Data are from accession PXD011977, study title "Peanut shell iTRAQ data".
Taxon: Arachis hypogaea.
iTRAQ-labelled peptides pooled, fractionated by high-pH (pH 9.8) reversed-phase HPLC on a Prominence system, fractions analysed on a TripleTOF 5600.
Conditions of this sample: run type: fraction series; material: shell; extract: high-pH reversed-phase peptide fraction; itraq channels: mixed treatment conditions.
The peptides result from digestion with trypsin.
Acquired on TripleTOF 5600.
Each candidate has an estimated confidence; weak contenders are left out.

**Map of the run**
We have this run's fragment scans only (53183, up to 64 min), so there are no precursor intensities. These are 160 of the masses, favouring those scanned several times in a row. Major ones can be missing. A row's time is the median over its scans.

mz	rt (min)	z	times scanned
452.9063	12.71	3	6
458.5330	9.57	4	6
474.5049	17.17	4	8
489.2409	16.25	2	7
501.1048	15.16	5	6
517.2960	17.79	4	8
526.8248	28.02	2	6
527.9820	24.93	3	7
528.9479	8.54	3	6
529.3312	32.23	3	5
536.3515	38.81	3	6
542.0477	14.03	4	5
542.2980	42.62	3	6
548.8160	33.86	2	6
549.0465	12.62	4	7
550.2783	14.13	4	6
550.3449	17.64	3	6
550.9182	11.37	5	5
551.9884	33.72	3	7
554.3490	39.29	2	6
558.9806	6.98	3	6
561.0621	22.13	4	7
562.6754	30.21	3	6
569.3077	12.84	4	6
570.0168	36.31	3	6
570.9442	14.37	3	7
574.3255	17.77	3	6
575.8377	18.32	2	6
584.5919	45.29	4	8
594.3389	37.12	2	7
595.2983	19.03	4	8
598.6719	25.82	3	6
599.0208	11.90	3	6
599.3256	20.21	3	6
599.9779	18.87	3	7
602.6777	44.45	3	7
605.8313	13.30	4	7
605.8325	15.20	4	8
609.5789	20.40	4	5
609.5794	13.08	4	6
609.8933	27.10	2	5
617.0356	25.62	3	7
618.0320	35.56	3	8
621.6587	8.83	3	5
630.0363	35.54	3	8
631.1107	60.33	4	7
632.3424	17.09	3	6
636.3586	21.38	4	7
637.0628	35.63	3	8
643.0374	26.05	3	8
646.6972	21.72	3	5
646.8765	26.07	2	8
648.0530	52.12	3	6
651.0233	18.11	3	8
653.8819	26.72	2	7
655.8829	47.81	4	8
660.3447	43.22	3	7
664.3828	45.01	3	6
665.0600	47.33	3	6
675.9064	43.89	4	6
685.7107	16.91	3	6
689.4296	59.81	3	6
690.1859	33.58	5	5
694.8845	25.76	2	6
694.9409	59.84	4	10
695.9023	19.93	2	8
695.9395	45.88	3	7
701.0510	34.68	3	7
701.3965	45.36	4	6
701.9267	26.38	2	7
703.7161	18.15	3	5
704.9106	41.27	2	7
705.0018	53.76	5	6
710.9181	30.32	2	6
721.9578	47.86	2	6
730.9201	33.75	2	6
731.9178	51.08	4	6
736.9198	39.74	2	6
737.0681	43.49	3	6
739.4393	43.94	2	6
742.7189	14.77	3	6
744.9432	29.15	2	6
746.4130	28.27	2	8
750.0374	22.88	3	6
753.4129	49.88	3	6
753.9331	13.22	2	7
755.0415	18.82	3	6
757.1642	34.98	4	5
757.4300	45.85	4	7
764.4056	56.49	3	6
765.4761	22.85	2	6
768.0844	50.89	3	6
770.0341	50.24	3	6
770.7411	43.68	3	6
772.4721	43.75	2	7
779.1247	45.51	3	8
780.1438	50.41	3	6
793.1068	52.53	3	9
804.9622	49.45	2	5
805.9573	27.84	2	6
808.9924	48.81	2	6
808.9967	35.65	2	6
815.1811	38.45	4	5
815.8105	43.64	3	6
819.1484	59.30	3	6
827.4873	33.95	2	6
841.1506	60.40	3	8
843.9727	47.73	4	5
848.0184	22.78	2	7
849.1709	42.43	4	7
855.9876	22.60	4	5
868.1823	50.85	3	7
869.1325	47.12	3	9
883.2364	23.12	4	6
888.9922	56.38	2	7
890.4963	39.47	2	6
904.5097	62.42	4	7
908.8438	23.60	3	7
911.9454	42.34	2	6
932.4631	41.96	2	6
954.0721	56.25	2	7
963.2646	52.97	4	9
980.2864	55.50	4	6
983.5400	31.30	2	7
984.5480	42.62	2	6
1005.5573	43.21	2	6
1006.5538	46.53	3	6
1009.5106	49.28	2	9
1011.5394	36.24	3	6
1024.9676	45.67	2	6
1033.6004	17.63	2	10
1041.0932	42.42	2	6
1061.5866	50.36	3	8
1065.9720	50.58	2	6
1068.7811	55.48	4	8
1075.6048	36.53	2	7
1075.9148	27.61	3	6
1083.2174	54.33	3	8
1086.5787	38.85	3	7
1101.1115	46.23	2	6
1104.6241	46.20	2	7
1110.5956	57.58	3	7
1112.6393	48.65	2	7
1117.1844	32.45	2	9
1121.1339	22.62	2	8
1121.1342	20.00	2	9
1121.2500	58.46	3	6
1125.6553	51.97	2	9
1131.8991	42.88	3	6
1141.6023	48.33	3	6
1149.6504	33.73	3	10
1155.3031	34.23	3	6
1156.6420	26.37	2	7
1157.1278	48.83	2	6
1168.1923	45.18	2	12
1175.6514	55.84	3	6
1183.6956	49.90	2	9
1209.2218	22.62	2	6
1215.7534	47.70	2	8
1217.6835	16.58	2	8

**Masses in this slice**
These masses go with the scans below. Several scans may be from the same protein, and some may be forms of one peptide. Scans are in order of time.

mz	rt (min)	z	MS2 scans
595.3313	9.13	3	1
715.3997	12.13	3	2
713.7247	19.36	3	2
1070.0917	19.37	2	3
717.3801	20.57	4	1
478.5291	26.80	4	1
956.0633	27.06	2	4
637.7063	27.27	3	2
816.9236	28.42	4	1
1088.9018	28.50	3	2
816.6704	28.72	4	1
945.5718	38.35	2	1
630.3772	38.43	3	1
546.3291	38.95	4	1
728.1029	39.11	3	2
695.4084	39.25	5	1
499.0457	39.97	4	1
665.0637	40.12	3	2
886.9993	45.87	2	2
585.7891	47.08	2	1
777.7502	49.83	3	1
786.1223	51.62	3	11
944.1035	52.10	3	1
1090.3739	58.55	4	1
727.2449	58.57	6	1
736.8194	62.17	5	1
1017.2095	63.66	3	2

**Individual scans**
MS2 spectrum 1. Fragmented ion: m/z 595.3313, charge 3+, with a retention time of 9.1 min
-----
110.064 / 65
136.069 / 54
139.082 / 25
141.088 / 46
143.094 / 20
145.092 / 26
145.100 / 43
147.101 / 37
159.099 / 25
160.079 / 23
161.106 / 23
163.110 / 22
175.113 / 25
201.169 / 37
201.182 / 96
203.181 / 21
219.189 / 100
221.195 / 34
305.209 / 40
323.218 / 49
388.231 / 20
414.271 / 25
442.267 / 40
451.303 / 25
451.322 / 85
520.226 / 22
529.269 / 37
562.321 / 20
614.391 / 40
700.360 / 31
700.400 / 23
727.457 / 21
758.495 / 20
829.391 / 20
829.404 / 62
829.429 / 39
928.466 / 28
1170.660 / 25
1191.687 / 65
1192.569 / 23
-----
Identified fragments: 451.322 is y1 +K[+304.2054], 727.457 is y3 +LY, 442.267 is b1 +[+304.2054]-H, 700.360 is b5, 829.404 is b6 +E, 928.466 is b7 +V, 529.269 is b8^2+ +E, 562.321 is y7-H2O^2+, 414.271 is a1, 305.209 is cleaved tag
Likeliest peptide: [+304.2054]-HSGGGEVELYK[+304.2054], very strong
Source protein: RNA helicase (Ahy_A09g045281, A0A445BM15)

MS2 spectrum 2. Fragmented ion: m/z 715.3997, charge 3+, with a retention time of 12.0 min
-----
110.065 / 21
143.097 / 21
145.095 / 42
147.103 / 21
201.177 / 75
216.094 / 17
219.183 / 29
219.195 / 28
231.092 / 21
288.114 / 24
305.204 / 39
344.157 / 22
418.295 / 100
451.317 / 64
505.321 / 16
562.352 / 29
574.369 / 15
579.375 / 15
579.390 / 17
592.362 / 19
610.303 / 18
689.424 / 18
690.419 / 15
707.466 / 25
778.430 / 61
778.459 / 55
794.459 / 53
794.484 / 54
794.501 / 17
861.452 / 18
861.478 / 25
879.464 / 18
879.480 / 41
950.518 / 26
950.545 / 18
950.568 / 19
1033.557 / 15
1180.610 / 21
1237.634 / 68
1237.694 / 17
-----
Identified fragments: 451.317 is y1 +K[+304.2054], 579.375 is y2 +Q, 794.459 is y4 +SQ, 418.295 is b1 +[+304.2054]-I, 505.321 is b2 +S, 592.362 is b3 +S, 778.430 is b5 +GE, 879.480 is b6 +T, 950.518 is b7 +A, 1180.610 is b9 +TE, 1237.634 is b10 +G, 562.352 is y2-NH3, 689.424 is y3-H2O, 690.419 is y3-NH3, 861.452 is b6-H2O, 1033.557 is b8-H2O, 344.157 is internal SQQ
Likeliest peptide: [+304.2054]-ISSGETATEGISQQK[+304.2054], very strong
Source protein: Protein FATTY ACID EXPORT 1 (Ahy_B09g096248, A0A444XJC9)

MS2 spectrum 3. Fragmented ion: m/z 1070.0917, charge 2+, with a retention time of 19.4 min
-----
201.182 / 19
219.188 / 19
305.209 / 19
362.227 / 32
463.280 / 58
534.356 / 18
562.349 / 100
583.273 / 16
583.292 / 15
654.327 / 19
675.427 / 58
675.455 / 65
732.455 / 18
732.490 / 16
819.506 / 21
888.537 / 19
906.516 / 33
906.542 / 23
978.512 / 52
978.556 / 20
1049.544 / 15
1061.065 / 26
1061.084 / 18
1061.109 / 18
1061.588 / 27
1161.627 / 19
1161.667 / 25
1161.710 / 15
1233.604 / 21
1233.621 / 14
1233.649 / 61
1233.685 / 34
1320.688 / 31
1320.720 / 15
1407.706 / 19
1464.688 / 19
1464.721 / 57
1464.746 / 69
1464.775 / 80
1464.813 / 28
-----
Identified fragments: 583.292 is y5, 654.327 is y6 +A, 978.512 is y9 +PQV, 1049.544 is y10 +A, 1233.621 is y12 +PS, 1407.706 is y14 +SS, 1464.721 is y15 +G, 463.280 is b2 +[+304.2054]-GT, 562.349 is b3 +V, 675.427 is b4 +I, 732.455 is b5 +G, 906.516 is b7 +SS, 1161.627 is b10 +PSA, 534.356 is a3, 1061.065 is precursor-H2O^2+
Likeliest peptide: [+304.2054]-GTVIGSSPSAPQVASFSSR, very strong
Source protein: Subtilisin-like protease SBT1.4 (Ahy_B09g095895, A0A444XH30)

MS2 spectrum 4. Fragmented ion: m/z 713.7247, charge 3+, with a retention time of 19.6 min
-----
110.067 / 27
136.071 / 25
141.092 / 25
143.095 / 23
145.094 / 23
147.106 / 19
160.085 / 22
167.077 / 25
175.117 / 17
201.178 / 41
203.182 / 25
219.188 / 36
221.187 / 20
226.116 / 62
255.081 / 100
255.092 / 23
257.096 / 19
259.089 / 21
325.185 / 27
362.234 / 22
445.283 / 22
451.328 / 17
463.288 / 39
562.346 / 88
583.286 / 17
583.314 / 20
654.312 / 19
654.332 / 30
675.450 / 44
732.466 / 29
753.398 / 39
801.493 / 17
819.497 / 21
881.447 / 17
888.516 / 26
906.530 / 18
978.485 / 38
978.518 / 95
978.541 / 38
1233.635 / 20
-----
Same neutral mass as scan 3, at another charge and at about the same time. Shared peaks include scan 3's b2, b3, b5, b7, y5, y6 and y12.
Identified fragments: 175.117 is y1 +R, 583.286 is y5, 654.312 is y6 +A, 753.398 is y7 +V, 881.447 is y8 +Q, 978.485 is y9 +P, 1233.635 is y12 +PSA, 362.234 is b1 +[+304.2054]-G, 463.288 is b2 +T, 562.346 is b3 +V, 732.466 is b5 +IG, 819.497 is b6 +S, 906.530 is b7 +S, 801.493 is b6-H2O, 888.516 is b7-H2O, 325.185 is internal PQV
Likeliest peptide: [+304.2054]-GTVIGSSPSAPQVASFSSR, very strong
Source protein: Subtilisin-like protease SBT1.4 (Ahy_B09g095895, A0A444XH30)

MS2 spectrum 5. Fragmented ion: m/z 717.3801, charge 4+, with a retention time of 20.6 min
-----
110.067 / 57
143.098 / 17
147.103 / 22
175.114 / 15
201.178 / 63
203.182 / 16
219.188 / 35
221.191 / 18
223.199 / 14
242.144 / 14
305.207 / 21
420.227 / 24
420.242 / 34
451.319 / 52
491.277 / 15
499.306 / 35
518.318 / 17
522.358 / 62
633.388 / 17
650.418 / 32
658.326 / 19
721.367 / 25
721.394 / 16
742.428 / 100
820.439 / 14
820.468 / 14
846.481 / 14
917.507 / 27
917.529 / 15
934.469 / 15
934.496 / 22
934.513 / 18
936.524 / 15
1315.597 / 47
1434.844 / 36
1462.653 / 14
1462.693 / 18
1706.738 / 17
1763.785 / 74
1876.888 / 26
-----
Identified fragments: 451.319 is y1 +K[+304.2054], 522.358 is y2 +A, 650.418 is y3 +Q, 420.242 is b1 +[+304.2054]-D, 491.277 is b2 +A, 721.367 is b4 +TE, 820.439 is b5 +V, 934.469 is b6 +N, 1315.597 is b9 +HED, 1462.693 is b10 +F, 633.388 is y3-NH3
Likeliest peptide: [+304.2054]-DATEVNHEDFNEGIIQVQAK[+304.2054] picked at isotope +1, weak or [+304.2054]-DATEVNHEDFN[+0.9840]EGIIQVQAK[+304.2054], very weak or [+304.2054]-DATEVNHEDFNEGIIQ[+0.9840]VQAK[+304.2054], very weak
Source protein: AAA+ ATPase domain-containing protein (Ahy_B06g081011, A0A444YJW3)

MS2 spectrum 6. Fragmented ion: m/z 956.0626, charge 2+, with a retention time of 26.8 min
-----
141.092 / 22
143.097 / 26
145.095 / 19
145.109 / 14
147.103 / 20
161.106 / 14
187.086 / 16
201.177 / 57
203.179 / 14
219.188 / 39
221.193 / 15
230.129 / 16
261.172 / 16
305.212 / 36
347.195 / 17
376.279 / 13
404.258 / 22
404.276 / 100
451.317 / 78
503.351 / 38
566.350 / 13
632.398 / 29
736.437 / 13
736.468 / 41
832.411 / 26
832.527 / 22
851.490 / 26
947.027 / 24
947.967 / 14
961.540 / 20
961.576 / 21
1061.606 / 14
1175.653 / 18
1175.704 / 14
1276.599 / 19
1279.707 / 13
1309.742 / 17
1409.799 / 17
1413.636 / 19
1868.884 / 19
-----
Identified fragments: 451.317 is y1 +K[+304.2054], 566.350 is y2 +D, 736.437 is y4 +GL, 851.490 is y5 +D, 1279.707 is y9, 404.276 is b1 +[+304.2054]-V, 503.351 is b2 +V, 632.398 is b3 +E, 961.540 is b6 +TVE, 1175.653 is b8 +VD, 376.279 is a1, 947.027 is precursor-H2O^2+, 305.212 is cleaved tag
Likeliest peptide: [+304.2054]-VVETVEVDGLDK[+304.2054], very strong
Source protein: Uncharacterized protein (Ahy_A01g004696, A0A445EWU9)

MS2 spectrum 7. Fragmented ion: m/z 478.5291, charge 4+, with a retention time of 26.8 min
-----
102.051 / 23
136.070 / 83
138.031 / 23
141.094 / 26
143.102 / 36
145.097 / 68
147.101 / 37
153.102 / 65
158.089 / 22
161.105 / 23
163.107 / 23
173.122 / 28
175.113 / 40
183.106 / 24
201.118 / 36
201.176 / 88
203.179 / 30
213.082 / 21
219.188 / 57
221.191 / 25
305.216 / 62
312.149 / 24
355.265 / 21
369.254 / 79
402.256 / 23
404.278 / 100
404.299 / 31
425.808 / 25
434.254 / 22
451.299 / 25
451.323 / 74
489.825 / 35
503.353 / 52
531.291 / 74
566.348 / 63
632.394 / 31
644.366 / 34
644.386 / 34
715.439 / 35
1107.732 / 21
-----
Same neutral mass as scan 6, at another charge and at about the same time. The peaks in common include that scan's b1, b2, b3, y1 and y2.
Identified fragments: 451.323 is y1 +K[+304.2054], 566.348 is y2 +D, 404.278 is b1 +[+304.2054]-V, 503.353 is b2 +V, 632.394 is b3 +E, 531.291 is y7-H2O^2+, 715.439 is b4-H2O, 305.216 is cleaved tag
Likeliest peptide: [+304.2054]-VVETVEVDGLDK[+304.2054], strong
Source protein: Uncharacterized protein (Ahy_A01g004696, A0A445EWU9)

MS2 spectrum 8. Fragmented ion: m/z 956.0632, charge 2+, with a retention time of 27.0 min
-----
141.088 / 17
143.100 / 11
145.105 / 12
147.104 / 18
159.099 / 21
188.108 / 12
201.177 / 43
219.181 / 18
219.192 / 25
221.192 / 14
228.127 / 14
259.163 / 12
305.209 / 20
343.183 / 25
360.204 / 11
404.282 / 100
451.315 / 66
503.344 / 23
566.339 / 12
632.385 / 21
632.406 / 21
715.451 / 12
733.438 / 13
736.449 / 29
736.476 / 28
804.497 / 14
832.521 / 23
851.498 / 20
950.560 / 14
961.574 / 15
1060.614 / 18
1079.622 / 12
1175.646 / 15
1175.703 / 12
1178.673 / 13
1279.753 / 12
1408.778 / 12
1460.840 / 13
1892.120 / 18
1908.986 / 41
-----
Same precursor as scan 6 and at about the same time. The peaks in common include that scan's b1, b2, b3, b8, y1, y2 and y4.
Identified fragments: 451.315 is y1 +K[+304.2054], 566.339 is y2 +D, 736.449 is y4 +GL, 950.560 is y6 +VD, 1178.673 is y8 +VE, 404.282 is b1 +[+304.2054]-V, 503.344 is b2 +V, 632.385 is b3 +E, 733.438 is b4 +T, 832.521 is b5 +V, 1060.614 is b7 +EV, 1175.646 is b8 +D
Likeliest peptide: [+304.2054]-VVETVEVDGLDK[+304.2054], very strong
Source protein: Uncharacterized protein (Ahy_A01g004696, A0A445EWU9)

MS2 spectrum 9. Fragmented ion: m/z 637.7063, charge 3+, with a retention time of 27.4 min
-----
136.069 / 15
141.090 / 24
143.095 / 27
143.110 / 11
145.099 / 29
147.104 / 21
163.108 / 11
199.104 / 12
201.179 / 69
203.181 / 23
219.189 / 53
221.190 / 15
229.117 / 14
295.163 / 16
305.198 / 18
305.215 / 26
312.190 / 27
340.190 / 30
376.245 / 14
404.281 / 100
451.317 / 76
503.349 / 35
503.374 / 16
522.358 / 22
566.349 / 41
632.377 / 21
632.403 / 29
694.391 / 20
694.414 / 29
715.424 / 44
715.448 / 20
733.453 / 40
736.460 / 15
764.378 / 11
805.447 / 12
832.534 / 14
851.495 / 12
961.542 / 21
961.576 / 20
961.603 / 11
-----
The same neutral mass as scan 7, in a different charge state. Recurring here: that scan's b1, b2, b3, y1 and y2.
Identified fragments: 451.317 is y1 +K[+304.2054], 566.349 is y2 +D, 736.460 is y4 +GL, 404.281 is b1 +[+304.2054]-V, 503.349 is b2 +V, 632.403 is b3 +E, 733.453 is b4 +T, 961.542 is b6 +VE, 715.424 is b4-H2O, 305.215 is cleaved tag
Likeliest peptide: [+304.2054]-VVETVEVDGLDK[+304.2054], very strong
Source protein: Uncharacterized protein (Ahy_A01g004696, A0A445EWU9)

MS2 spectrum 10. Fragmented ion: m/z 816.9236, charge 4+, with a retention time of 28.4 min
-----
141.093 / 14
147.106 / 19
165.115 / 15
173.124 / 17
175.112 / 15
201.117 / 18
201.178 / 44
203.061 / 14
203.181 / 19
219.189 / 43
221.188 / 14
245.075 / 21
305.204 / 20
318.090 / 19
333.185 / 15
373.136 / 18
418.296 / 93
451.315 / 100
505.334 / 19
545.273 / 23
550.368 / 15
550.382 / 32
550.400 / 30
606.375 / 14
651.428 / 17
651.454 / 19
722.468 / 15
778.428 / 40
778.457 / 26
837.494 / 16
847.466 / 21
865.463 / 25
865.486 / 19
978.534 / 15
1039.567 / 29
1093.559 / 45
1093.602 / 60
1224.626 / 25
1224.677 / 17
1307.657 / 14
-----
Identified fragments: 451.315 is y1 +K[+304.2054], 550.382 is y2 +V, 651.428 is y3 +T, 722.468 is y4 +A, 837.494 is y5 +D, 1039.567 is y7 +SN[+0.9840], 418.296 is b1 +[+304.2054]-L, 505.334 is b2 +S, 606.375 is b3 +T, 778.428 is b5 +GD, 865.463 is b6 +S, 978.534 is b7 +L, 1093.559 is b8 +D, 1224.626 is b9 +M, 1307.657 is b10-H2O, 245.075 is internal DE, 318.090 is internal SN[+0.9840]D, 373.136 is internal QDE
Likeliest peptide: [+304.2054]-LSTGDSLDMTQQDESSIISN[+0.9840]DATVK[+304.2054], moderate or [+304.2054]-LSTGDSLDMTQQDESSIISNDATVK[+304.2054] picked at isotope +1, very weak
A deamidated peptide is hard to tell from a heavier isotope of the unmodified one.
Source protein: Nucleoside phosphorylase domain-containing protein (Ahy_A08g038018, A0A445BSI7)

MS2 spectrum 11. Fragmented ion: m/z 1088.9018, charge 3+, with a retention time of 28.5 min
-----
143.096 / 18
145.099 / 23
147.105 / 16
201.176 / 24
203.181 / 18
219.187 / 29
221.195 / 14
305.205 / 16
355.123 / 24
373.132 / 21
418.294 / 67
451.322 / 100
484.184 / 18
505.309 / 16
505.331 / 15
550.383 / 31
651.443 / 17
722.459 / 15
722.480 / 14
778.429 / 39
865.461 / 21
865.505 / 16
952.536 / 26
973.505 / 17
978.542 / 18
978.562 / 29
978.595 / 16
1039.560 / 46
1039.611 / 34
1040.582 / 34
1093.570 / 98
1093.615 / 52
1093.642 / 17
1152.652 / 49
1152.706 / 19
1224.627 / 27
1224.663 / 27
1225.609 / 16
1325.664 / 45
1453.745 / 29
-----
Identified fragments: 451.322 is y1 +K[+304.2054], 550.383 is y2 +V, 651.443 is y3 +T, 722.480 is y4 +A, 952.536 is y6 +N[+0.9840]D, 1039.560 is y7 +S, 1152.652 is y8 +I, 418.294 is b1 +[+304.2054]-L, 505.331 is b2 +S, 778.429 is b5 +TGD, 865.461 is b6 +S, 978.542 is b7 +L, 1093.570 is b8 +D, 1224.627 is b9 +M, 1325.664 is b10 +T, 1453.745 is b11 +Q
Likeliest peptide: [+304.2054]-LSTGDSLDMTQQDESSIISN[+0.9840]DATVK[+304.2054], strong
Source protein: Nucleoside phosphorylase domain-containing protein (Ahy_A08g038018, A0A445BSI7)

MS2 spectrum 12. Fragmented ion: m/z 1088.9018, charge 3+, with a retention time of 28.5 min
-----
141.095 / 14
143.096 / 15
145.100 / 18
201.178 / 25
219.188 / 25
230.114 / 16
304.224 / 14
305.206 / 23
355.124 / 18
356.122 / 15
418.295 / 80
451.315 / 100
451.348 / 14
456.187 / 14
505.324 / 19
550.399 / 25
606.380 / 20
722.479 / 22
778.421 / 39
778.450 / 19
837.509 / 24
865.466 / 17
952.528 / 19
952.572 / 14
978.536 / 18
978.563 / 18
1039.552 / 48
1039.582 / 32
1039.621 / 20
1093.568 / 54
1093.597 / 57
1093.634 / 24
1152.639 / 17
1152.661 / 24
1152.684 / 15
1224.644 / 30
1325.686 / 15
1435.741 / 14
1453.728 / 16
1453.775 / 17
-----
Same precursor as scan 11 and at about the same time. Shared peaks include scan 11's b7, b8, b11, y1, y4, y6, y7 and y8.
Identified fragments: 451.315 is y1 +K[+304.2054], 722.479 is y4 +ATV, 837.509 is y5 +D, 952.528 is y6 +N[+0.9840], 1039.552 is y7 +S, 1152.639 is y8 +I, 418.295 is b1 +[+304.2054]-L, 505.324 is b2 +S, 606.380 is b3 +T, 778.421 is b5 +GD, 865.466 is b6 +S, 978.536 is b7 +L, 1093.568 is b8 +D, 1453.728 is b11 +MTQ, 230.114 is internal TQ
Likeliest peptide: [+304.2054]-LSTGDSLDMTQQDESSIISN[+0.9840]DATVK[+304.2054], very strong
Source protein: Nucleoside phosphorylase domain-containing protein (Ahy_A08g038018, A0A445BSI7)

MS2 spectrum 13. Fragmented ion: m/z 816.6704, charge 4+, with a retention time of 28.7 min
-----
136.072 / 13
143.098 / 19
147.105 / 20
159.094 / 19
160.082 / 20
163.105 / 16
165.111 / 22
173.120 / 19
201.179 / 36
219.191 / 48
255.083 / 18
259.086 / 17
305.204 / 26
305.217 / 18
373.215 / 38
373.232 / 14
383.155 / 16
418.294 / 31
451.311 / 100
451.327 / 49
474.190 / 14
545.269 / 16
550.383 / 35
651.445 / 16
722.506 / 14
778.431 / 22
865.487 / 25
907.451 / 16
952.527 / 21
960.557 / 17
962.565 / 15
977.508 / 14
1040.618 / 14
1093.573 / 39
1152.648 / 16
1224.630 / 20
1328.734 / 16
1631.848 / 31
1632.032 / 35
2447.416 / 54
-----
Compared with scan 11, this peptide measures about 1.03 Da lighter. Recurring here: scan 11's b1, b5, b8, b9, y1, y2 and y3.
Identified fragments: 451.311 is y1 +K[+304.2054], 550.383 is y2 +V, 651.445 is y3 +T, 418.294 is b1 +[+304.2054]-L, 778.431 is b5, 1093.573 is b8 +SLD, 1224.630 is b9 +M
Likeliest peptide: [+304.2054]-LSTGDSLDMTQQDESSIISNDATVK[+304.2054], strong
Source protein: Nucleoside phosphorylase domain-containing protein (Ahy_A08g038018, A0A445BSI7)

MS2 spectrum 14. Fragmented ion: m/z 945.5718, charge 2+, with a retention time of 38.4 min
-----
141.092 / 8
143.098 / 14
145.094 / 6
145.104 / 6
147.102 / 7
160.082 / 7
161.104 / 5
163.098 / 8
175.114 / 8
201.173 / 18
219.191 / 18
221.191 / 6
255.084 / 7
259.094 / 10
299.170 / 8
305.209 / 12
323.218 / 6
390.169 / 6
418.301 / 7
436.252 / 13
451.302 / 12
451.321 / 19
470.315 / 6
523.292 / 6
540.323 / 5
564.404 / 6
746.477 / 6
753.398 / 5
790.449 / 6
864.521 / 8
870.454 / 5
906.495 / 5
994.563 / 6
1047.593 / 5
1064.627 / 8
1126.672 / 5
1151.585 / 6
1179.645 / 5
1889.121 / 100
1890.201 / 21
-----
Identified fragments: 451.321 is y1 +K[+304.2054], 564.404 is y2 +I, 436.252 is b1 +[+304.2054]-M, 864.521 is b5
Likeliest peptide: [+304.2054]-MLTITEANFIK[+304.2054] picked at isotope +1, moderate
Source protein: Uncharacterized protein (Ahy_A01g004696, A0A445EWU9), if the peptide is right

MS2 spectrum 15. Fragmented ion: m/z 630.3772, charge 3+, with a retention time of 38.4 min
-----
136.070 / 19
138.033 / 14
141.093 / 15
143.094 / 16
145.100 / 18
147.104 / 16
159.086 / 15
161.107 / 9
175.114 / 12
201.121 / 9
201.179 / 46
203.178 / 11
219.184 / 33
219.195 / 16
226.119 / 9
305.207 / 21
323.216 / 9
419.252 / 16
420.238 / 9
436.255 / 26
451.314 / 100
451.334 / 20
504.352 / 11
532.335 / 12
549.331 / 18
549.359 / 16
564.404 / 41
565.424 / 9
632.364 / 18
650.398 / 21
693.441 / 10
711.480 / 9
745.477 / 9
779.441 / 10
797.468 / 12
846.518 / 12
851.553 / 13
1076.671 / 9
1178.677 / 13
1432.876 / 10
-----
Identified fragments: 451.314 is y1 +K[+304.2054], 564.404 is y2 +I, 711.480 is y3 +F, 436.255 is b1 +[+304.2054]-M, 549.331 is b2 +L, 650.398 is b3 +T, 632.364 is b3-H2O, 846.518 is b5-H2O
Likeliest peptide: [+304.2054]-MLTITEANFIK[+304.2054], very strong
Source protein: Uncharacterized protein (Ahy_A01g004696, A0A445EWU9)

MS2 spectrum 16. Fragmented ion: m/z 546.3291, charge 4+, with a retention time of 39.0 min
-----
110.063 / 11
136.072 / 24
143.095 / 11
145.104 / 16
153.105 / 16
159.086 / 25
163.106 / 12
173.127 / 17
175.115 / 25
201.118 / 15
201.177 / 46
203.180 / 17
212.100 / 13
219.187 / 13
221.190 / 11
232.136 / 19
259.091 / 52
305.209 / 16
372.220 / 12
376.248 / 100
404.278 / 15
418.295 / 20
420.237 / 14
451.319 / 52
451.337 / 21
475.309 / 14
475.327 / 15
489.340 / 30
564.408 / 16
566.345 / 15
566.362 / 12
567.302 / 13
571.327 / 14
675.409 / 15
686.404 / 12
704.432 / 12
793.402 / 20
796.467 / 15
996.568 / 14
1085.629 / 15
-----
Identified fragments: 451.319 is y1 +K[+304.2054], 566.345 is y2 +D, 796.467 is y4 +VM, 376.248 is b1 +[+304.2054]-A, 475.327 is b2 +V, 704.432 is b4 +QT, 686.404 is b4-H2O, 1085.629 is b9-H2O
Likeliest peptide: [+304.2054]-AVQTGLGTAAVIVMDK[+304.2054], strong
Source protein: NADH dehydrogenase [ubiquinone] flavoprotein 1, mitochondrial (DS421_19g659390, A0A6B9VDM5)

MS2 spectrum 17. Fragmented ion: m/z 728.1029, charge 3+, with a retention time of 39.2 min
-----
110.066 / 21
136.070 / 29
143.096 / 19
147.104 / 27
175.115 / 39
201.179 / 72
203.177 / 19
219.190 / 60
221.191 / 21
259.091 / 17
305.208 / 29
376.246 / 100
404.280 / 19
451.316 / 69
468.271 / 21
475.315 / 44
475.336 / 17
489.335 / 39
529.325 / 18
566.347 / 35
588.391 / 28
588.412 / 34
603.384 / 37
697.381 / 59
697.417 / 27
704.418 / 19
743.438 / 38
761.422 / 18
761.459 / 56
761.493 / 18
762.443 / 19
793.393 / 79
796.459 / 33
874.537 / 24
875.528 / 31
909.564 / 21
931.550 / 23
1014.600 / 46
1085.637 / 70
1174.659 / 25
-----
The same neutral mass as scan 16, at another charge and at about the same time. Recurring here: scan 16's b1, b2, b4, y1, y2 and y4.
Identified fragments: 451.316 is y1 +K[+304.2054], 566.347 is y2 +D, 697.381 is y3 +M, 796.459 is y4 +V, 376.246 is b1 +[+304.2054]-A, 475.315 is b2 +V, 603.384 is b3 +Q, 704.418 is b4 +T, 761.459 is b5 +G, 874.537 is b6 +L, 931.550 is b7 +G, 1174.659 is b10 +TAA, 743.438 is b5-H2O, 1014.600 is b8-H2O, 1085.637 is b9-H2O
Likeliest peptide: [+304.2054]-AVQTGLGTAAVIVMDK[+304.2054], very strong
Source protein: NADH dehydrogenase [ubiquinone] flavoprotein 1, mitochondrial (DS421_19g659390, A0A6B9VDM5)

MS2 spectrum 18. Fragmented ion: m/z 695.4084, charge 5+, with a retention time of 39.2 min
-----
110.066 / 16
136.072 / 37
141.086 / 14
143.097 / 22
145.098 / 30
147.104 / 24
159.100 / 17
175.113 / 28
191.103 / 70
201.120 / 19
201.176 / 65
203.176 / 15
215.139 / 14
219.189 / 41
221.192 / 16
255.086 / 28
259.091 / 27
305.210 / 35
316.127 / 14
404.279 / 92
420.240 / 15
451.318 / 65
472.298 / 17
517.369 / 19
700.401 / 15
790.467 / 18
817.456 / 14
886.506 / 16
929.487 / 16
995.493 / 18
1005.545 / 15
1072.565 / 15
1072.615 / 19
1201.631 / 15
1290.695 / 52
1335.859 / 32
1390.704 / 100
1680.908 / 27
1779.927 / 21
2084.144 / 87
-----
Identified fragments: no ion series assigned
Likeliest peptide: no confident match

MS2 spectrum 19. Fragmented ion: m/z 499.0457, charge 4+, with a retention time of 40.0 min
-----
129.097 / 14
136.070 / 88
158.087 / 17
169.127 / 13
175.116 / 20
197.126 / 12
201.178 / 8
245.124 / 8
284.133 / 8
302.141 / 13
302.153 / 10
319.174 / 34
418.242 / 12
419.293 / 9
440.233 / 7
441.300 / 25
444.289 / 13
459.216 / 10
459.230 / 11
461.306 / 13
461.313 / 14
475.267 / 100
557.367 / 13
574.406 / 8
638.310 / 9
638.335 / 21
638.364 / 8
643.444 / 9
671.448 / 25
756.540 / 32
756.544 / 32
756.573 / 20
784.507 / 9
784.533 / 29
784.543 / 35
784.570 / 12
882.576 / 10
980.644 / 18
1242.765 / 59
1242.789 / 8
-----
Identified fragments: 175.116 is y1 +R, 319.174 is y3 +GS, 418.242 is y4 +V, 475.267 is y5 +G, 638.335 is y6 +Y, 461.313 is b1 +[+304.2054]-R, 574.406 is b2 +I, 671.448 is b3 +P, 784.533 is b4 +I, 441.300 is b5^2+ +P, 980.644 is b6 +V, 1242.765 is b8 +FD, 245.124 is y2-NH3, 302.141 is y3-NH3, 557.367 is b2-NH3, 643.444 is a3, 756.540 is a4
Likeliest peptide: [+304.2054]-RIPIPVFDLYGVGSR, very strong
Source protein: Nucleoside phosphorylase domain-containing protein (Ahy_A08g038018, A0A445BSI7)

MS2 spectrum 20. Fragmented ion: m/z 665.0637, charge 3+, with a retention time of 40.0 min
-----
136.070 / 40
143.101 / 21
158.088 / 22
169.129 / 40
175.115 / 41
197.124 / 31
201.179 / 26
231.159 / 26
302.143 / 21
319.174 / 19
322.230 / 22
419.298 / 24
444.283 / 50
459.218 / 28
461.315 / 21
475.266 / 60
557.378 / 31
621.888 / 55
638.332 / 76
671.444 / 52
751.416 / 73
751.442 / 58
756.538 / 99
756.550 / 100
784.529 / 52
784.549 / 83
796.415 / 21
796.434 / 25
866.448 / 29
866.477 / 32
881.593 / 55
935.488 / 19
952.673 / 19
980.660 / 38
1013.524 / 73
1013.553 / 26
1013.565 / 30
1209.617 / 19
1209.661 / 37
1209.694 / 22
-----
The same neutral mass as scan 19, at another charge and at about the same time. Recurring here: scan 19's b1, b3, b4, b6, y3, y5 and y6.
Identified fragments: 319.174 is y3 +GSR, 475.266 is y5 +GV, 638.332 is y6 +Y, 751.416 is y7 +L, 866.448 is y8 +D, 1013.524 is y9 +F, 1209.617 is y11 +PV, 461.315 is b1 +[+304.2054]-R, 231.159 is b1^2+, 671.444 is b3 +IP, 784.529 is b4 +I, 881.593 is b5 +P, 980.660 is b6 +V, 621.888 is b8^2+ +FD, 302.143 is y3-NH3, 557.378 is b2-NH3, 751.442 is b10-NH3^2+, 952.673 is a6
Likeliest peptide: [+304.2054]-RIPIPVFDLYGVGSR, very strong
Source protein: Nucleoside phosphorylase domain-containing protein (Ahy_A08g038018, A0A445BSI7)

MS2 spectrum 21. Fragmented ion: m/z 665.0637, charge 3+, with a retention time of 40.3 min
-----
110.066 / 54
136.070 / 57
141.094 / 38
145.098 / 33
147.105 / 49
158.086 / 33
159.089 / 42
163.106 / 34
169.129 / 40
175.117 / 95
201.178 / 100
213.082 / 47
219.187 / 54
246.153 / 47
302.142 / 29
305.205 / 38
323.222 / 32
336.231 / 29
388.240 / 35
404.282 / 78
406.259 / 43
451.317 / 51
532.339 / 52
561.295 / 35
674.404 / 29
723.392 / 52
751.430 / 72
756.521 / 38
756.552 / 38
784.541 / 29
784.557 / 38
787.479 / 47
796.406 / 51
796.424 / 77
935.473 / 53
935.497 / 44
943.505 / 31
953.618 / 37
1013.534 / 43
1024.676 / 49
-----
Identified fragments: 175.117 is y1 +R, 336.231 is b3^2+ +[+304.2054]-RIP, 784.541 is b4 +I, 302.142 is y3-NH3, 751.430 is b10-NH3^2+
Likeliest peptide: [+304.2054]-RIPIPVFDLYGVGSR, weak
Source protein: Nucleoside phosphorylase domain-containing protein (Ahy_A08g038018, A0A445BSI7), if the peptide is right

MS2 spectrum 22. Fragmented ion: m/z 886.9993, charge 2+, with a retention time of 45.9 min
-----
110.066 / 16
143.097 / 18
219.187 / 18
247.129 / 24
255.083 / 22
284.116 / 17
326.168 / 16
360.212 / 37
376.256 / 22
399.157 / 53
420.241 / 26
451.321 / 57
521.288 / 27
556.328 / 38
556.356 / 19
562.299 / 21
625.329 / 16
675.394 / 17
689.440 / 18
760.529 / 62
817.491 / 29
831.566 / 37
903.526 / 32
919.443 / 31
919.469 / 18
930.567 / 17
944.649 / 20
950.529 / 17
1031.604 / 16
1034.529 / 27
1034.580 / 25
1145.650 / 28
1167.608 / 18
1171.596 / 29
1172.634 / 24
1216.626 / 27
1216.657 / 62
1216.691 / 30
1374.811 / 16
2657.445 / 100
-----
Identified fragments: no ion series assigned
Likeliest peptide: no peptide assigned

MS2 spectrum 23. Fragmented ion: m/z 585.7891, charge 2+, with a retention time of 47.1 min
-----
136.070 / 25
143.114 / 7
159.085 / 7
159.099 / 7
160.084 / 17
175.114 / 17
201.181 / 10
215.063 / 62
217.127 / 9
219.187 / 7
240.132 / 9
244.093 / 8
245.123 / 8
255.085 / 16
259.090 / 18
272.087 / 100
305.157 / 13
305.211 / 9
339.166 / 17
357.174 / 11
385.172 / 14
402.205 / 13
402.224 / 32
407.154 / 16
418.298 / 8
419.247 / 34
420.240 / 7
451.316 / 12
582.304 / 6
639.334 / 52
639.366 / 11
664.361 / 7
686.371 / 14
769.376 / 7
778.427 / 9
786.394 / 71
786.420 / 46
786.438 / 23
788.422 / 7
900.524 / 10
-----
Identified fragments: 419.247 is y3 +PFR, 582.304 is y4 +Y, 639.334 is y5 +G, 786.394 is y6 +F, 215.063 is b2 +[+42.0106]-GD, 272.087 is b3 +G, 385.172 is b4 +I, 305.157 is y2-NH3, 769.376 is y6-NH3, 244.093 is a3, 357.174 is a4
Likeliest peptide: [+42.0106]-GDGIFGYPFR, very strong
Source protein: SHSP domain-containing protein (Ahy_B07g087565, A0A444YCH9)

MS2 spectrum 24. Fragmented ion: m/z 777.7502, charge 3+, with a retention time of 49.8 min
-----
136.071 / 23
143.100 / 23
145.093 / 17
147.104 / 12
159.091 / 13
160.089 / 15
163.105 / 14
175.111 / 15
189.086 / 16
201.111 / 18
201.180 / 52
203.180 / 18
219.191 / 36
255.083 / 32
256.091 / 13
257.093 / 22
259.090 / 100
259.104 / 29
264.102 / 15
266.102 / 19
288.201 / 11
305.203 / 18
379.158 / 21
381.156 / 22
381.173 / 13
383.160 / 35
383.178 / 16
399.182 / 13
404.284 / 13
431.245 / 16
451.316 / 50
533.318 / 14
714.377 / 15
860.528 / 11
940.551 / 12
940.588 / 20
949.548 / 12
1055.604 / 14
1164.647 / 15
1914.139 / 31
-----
Identified fragments: no ion series assigned
Likeliest peptide: unassigned

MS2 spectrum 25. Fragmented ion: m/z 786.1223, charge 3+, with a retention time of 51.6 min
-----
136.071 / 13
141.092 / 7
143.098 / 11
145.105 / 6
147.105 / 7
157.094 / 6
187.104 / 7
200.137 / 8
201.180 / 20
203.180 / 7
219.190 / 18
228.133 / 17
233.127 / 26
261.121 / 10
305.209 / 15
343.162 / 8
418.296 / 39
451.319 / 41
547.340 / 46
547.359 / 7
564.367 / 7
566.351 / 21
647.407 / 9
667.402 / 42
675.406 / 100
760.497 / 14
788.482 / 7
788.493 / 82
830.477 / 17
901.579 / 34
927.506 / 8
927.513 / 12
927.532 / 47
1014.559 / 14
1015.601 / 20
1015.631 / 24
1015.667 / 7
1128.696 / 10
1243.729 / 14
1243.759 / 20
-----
Identified fragments: 451.319 is y1 +K[+304.2054], 566.351 is y2 +D, 667.402 is y3 +T, 927.506 is y5 +PY, 1014.559 is y6 +S, 418.296 is b1 +[+304.2054]-L, 547.340 is b2 +E, 675.406 is b3 +Q, 788.482 is b4 +L, 901.579 is b5 +L, 1015.601 is b6 +N, 1128.696 is b7 +L, 1243.729 is b8 +D, 647.407 is a3, 228.133 is internal LN, 343.162 is internal NLD
Likeliest peptide: [+304.2054]-LEQLLNLDVSPYTDK[+304.2054], very strong
Source protein: Glutamine synthetase (Ahy_A04g021317, A0A445DJX1)

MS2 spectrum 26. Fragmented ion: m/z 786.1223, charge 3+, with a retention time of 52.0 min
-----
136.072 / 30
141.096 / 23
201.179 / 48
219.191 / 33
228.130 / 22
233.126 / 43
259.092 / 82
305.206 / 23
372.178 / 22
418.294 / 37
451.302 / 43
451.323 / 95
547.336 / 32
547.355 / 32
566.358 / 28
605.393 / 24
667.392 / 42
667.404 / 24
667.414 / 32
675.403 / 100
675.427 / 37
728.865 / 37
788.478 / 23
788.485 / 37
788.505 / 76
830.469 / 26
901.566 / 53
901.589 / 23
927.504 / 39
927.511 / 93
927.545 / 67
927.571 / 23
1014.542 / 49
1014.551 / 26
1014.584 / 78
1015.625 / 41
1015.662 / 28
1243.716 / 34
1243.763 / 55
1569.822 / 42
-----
The same precursor as scan 25 and at about the same time. Recurring here: that scan's b3, b4, b5, b8, y1, y3, y5 and y6.
Identified fragments: 451.323 is y1 +K[+304.2054], 667.392 is y3 +TD, 830.469 is y4 +Y, 927.511 is y5 +P, 1014.542 is y6 +S, 418.294 is b1 +[+304.2054]-L, 547.336 is b2 +E, 675.403 is b3 +Q, 788.485 is b4 +L, 901.566 is b5 +L, 1015.625 is b6 +N, 1243.716 is b8 +LD
Likeliest peptide: [+304.2054]-LEQLLNLDVSPYTDK[+304.2054], very strong
Source protein: Glutamine synthetase (Ahy_A04g021317, A0A445DJX1)

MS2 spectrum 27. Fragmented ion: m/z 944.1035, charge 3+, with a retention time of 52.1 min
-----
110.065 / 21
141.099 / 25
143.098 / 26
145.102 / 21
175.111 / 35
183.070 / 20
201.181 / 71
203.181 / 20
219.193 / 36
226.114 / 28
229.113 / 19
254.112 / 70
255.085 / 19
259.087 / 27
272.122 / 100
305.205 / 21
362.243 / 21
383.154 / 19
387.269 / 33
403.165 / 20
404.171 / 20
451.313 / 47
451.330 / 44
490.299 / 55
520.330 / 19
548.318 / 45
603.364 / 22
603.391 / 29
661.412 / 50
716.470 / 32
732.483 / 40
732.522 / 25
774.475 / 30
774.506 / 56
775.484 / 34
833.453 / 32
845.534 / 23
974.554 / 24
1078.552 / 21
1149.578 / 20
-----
Identified fragments: 387.269 is y3 +IVR, 833.453 is y7, 1149.578 is y10 +ANM, 272.122 is b3 +[+42.0106]-ASA, 403.165 is b4 +M, 254.112 is b3-H2O
Likeliest peptide: [+42.0106]-ASAMVEDTSFEDDQLANMTTEDIVR, weak
Source protein: a variant or close relative of AAA+ ATPase domain-containing protein (Ahy_B06g081011, A0A444YJW3), if the peptide is right

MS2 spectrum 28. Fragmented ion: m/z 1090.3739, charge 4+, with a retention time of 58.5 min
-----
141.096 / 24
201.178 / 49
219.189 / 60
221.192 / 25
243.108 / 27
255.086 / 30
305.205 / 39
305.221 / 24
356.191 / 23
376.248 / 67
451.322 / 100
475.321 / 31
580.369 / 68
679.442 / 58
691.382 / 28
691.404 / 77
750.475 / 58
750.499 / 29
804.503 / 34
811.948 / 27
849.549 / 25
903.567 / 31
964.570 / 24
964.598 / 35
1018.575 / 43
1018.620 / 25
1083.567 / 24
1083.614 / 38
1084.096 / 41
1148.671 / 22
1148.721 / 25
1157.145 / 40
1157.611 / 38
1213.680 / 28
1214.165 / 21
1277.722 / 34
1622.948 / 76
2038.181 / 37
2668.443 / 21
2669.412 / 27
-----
Identified fragments: 451.322 is y1 +K[+304.2054], 580.369 is y2 +E, 679.442 is y3 +V, 750.475 is y4 +A, 849.549 is y5 +V, 964.570 is y6 +D, 1148.671 is y8 +AL, 376.248 is b1 +[+304.2054]-A, 475.321 is b2 +V, 691.382 is b4 +TD, 903.567 is b6 +IV, 1018.575 is b7 +D, 1622.948 is b10 +GDK[+304.2054], 811.948 is b10^2+, 1083.567 is b15^2+, 1213.680 is b17^2+ +FL, 2668.443 is b19 +QN
Likeliest peptide: [+304.2054]-AVTDIVDGDK[+304.2054]PTSEEFLQNLSAVTAALDVAVEK[+304.2054], strong
Source protein: Nucleoside phosphorylase domain-containing protein (Ahy_A08g038018, A0A445BSI7)

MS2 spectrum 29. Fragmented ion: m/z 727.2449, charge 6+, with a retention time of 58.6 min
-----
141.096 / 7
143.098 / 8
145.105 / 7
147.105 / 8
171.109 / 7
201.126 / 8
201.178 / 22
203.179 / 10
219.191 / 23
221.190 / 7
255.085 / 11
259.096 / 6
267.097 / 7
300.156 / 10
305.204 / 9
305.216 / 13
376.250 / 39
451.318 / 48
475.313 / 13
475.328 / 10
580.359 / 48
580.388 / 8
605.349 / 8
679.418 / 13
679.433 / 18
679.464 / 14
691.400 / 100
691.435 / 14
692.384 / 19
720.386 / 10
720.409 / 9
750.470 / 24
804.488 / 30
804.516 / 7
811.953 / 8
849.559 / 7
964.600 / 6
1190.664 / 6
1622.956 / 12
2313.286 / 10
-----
The same neutral mass as scan 28, in a different charge state and at about the same time. Shared peaks include scan 28's b1, b2, b10^2+, y1, y2, y3 and y4.
Identified fragments: 451.318 is y1 +K[+304.2054], 580.359 is y2 +E, 679.433 is y3 +V, 750.470 is y4 +A, 376.250 is b1 +[+304.2054]-A, 475.313 is b2 +V, 691.400 is b4 +TD, 804.488 is b5 +I, 811.953 is b10^2+, 300.156 is internal ALD, 720.386 is internal DGDK[+304.2054]
Likeliest peptide: [+304.2054]-AVTDIVDGDK[+304.2054]PTSEEFLQNLSAVTAALDVAVEK[+304.2054], strong
Source protein: Nucleoside phosphorylase domain-containing protein (Ahy_A08g038018, A0A445BSI7)

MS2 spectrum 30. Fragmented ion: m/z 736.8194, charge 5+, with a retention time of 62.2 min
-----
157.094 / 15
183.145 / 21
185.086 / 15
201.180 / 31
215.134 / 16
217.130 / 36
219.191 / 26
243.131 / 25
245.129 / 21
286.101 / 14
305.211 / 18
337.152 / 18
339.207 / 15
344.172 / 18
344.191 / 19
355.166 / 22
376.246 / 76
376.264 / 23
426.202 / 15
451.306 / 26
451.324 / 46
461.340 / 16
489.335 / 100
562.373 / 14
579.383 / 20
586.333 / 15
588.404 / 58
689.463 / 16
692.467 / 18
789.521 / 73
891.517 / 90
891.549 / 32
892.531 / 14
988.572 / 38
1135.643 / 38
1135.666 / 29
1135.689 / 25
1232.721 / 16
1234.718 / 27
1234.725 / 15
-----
Identified fragments: no ion series assigned
Likeliest peptide: unassigned

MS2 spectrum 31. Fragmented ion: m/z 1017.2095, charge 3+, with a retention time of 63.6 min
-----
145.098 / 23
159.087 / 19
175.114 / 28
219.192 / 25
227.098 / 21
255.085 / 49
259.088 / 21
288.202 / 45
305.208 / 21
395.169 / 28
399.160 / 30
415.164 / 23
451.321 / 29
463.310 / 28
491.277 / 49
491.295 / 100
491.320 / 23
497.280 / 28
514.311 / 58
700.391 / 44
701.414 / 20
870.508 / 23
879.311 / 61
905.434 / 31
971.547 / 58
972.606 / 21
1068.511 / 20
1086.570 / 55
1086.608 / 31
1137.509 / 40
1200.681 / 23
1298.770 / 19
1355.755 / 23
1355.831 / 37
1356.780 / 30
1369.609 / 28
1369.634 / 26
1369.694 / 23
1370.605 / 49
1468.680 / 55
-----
Identified fragments: 514.311 is y4, 700.391 is y5 +W, 870.508 is y7 +GI, 971.547 is y8 +T, 1086.570 is y9 +D, 1355.755 is y12 +GVL, 491.295 is b1 +[+304.2054]-W, 905.434 is b5, 1068.511 is b6 +Y, 1369.609 is b9 +ADD, 1468.680 is b10 +V, 497.280 is y4-NH3, 463.310 is a1
Likeliest peptide: [+304.2054]-WPDSDYADDVIIGVLDTGIWPELR, strong
Source protein: Subtilisin-like protease SBT1.4 (Ahy_B09g095895, A0A444XH30)

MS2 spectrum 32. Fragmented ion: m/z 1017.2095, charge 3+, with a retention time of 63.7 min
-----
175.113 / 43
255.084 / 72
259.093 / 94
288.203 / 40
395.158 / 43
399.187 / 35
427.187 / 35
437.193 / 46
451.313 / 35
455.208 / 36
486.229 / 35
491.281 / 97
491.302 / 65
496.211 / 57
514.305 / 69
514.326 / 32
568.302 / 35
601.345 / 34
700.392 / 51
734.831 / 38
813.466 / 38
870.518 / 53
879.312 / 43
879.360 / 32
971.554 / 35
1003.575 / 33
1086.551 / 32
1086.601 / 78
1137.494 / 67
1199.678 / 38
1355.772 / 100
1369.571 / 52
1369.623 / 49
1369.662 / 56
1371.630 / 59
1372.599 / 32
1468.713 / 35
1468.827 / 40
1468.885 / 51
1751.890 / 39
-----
Same precursor as scan 31 and at about the same time. Recurring here: scan 31's b1, y4, y5, y8 and y9.
Identified fragments: 288.203 is y2 +LR, 514.305 is y4 +PE, 700.392 is y5 +W, 813.466 is y6 +I, 971.554 is y8 +TG, 1086.551 is y9 +D, 1468.827 is y13, 491.302 is b1 +[+304.2054]-W, 1369.571 is b9
Likeliest peptide: [+304.2054]-WPDSDYADDVIIGVLDTGIWPELR, strong
Source protein: Subtilisin-like protease SBT1.4 (Ahy_B09g095895, A0A444XH30)

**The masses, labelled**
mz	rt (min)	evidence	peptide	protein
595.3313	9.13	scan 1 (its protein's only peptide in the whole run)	[+304.2054]-HSGGGEVELYK[+304.2054]	RNA helicase (A0A445BM15) (rests on one peptide)
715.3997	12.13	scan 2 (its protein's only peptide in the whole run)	[+304.2054]-ISSGETATEGISQQK[+304.2054]	Protein FATTY ACID EXPORT 1 (A0A444XJC9) (rests on one peptide)
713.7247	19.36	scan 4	[+304.2054]-GTVIGSSPSAPQVASFSSR	Subtilisin-like protease SBT1.4 (A0A444XH30)
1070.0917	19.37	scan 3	[+304.2054]-GTVIGSSPSAPQVASFSSR	Subtilisin-like protease SBT1.4 (A0A444XH30)
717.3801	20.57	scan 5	[+304.2054]-DATEVNHEDFNEGIIQVQAK[+304.2054] picked at isotope +1 (modification uncertain)	AAA+ ATPase domain-containing protein (A0A444YJW3)
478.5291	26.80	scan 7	[+304.2054]-VVETVEVDGLDK[+304.2054]	Uncharacterized protein (A0A445EWU9)
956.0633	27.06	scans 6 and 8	[+304.2054]-VVETVEVDGLDK[+304.2054]	Uncharacterized protein (A0A445EWU9)
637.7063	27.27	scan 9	[+304.2054]-VVETVEVDGLDK[+304.2054]	Uncharacterized protein (A0A445EWU9)
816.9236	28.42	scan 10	[+304.2054]-LSTGDSLDMTQQDESSIISN[+0.9840]DATVK[+304.2054] (uncertain)	Nucleoside phosphorylase domain-containing protein (A0A445BSI7)
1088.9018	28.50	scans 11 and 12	[+304.2054]-LSTGDSLDMTQQDESSIISN[+0.9840]DATVK[+304.2054]	Nucleoside phosphorylase domain-containing protein (A0A445BSI7)
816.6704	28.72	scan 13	[+304.2054]-LSTGDSLDMTQQDESSIISNDATVK[+304.2054]	Nucleoside phosphorylase domain-containing protein (A0A445BSI7)
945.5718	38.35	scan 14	[+304.2054]-MLTITEANFIK[+304.2054] picked at isotope +1 (uncertain)	Uncharacterized protein (A0A445EWU9), if the peptide is right
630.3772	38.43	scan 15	[+304.2054]-MLTITEANFIK[+304.2054]	Uncharacterized protein (A0A445EWU9)
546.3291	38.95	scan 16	[+304.2054]-AVQTGLGTAAVIVMDK[+304.2054]	NADH dehydrogenase [ubiquinone] flavoprotein 1, mitochondrial (A0A6B9VDM5)
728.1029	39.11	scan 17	[+304.2054]-AVQTGLGTAAVIVMDK[+304.2054]	NADH dehydrogenase [ubiquinone] flavoprotein 1, mitochondrial (A0A6B9VDM5)
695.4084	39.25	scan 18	no label	-
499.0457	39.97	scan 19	[+304.2054]-RIPIPVFDLYGVGSR	Nucleoside phosphorylase domain-containing protein (A0A445BSI7)
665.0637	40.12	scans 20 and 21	[+304.2054]-RIPIPVFDLYGVGSR	Nucleoside phosphorylase domain-containing protein (A0A445BSI7)
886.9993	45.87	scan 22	no label	-
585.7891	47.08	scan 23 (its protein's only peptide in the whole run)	[+42.0106]-GDGIFGYPFR	SHSP domain-containing protein (A0A444YCH9) (rests on one peptide)
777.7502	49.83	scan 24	no label	-
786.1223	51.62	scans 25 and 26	[+304.2054]-LEQLLNLDVSPYTDK[+304.2054]	Glutamine synthetase (A0A445DJX1)
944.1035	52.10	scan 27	[+42.0106]-ASAMVEDTSFEDDQLANMTTEDIVR (uncertain)	a variant or close relative of AAA+ ATPase domain-containing protein (A0A444YJW3), if the peptide is right
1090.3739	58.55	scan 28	[+304.2054]-AVTDIVDGDK[+304.2054]PTSEEFLQNLSAVTAALDVAVEK[+304.2054]	Nucleoside phosphorylase domain-containing protein (A0A445BSI7)
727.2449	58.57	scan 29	[+304.2054]-AVTDIVDGDK[+304.2054]PTSEEFLQNLSAVTAALDVAVEK[+304.2054]	Nucleoside phosphorylase domain-containing protein (A0A445BSI7)
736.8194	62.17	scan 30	no label	-
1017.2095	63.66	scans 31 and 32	[+304.2054]-WPDSDYADDVIIGVLDTGIWPELR	Subtilisin-like protease SBT1.4 (A0A444XH30)

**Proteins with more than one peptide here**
- Scans 3, 4, 31 and 32: 2 peptides of Subtilisin-like protease SBT1.4 (Ahy_B09g095895, A0A444XH30). These scans cover residues 134-157 and 484-502 of its 783 residues.
- Scans 6, 7, 8, 9 and 15: 2 peptides of Uncharacterized protein (Ahy_A01g004696, A0A445EWU9). These scans cover residues 320-330 and 556-567 of its 683 residues. Scan 14 may belong here too.
- Scans 10, 11, 12, 13, 19, 20, 28 and 29: 3 peptides of Nucleoside phosphorylase domain-containing protein (Ahy_A08g038018, A0A445BSI7). These scans cover residues 139-153, 172-196 and 219-251 of its 264 residues. Scan 21 may belong here too.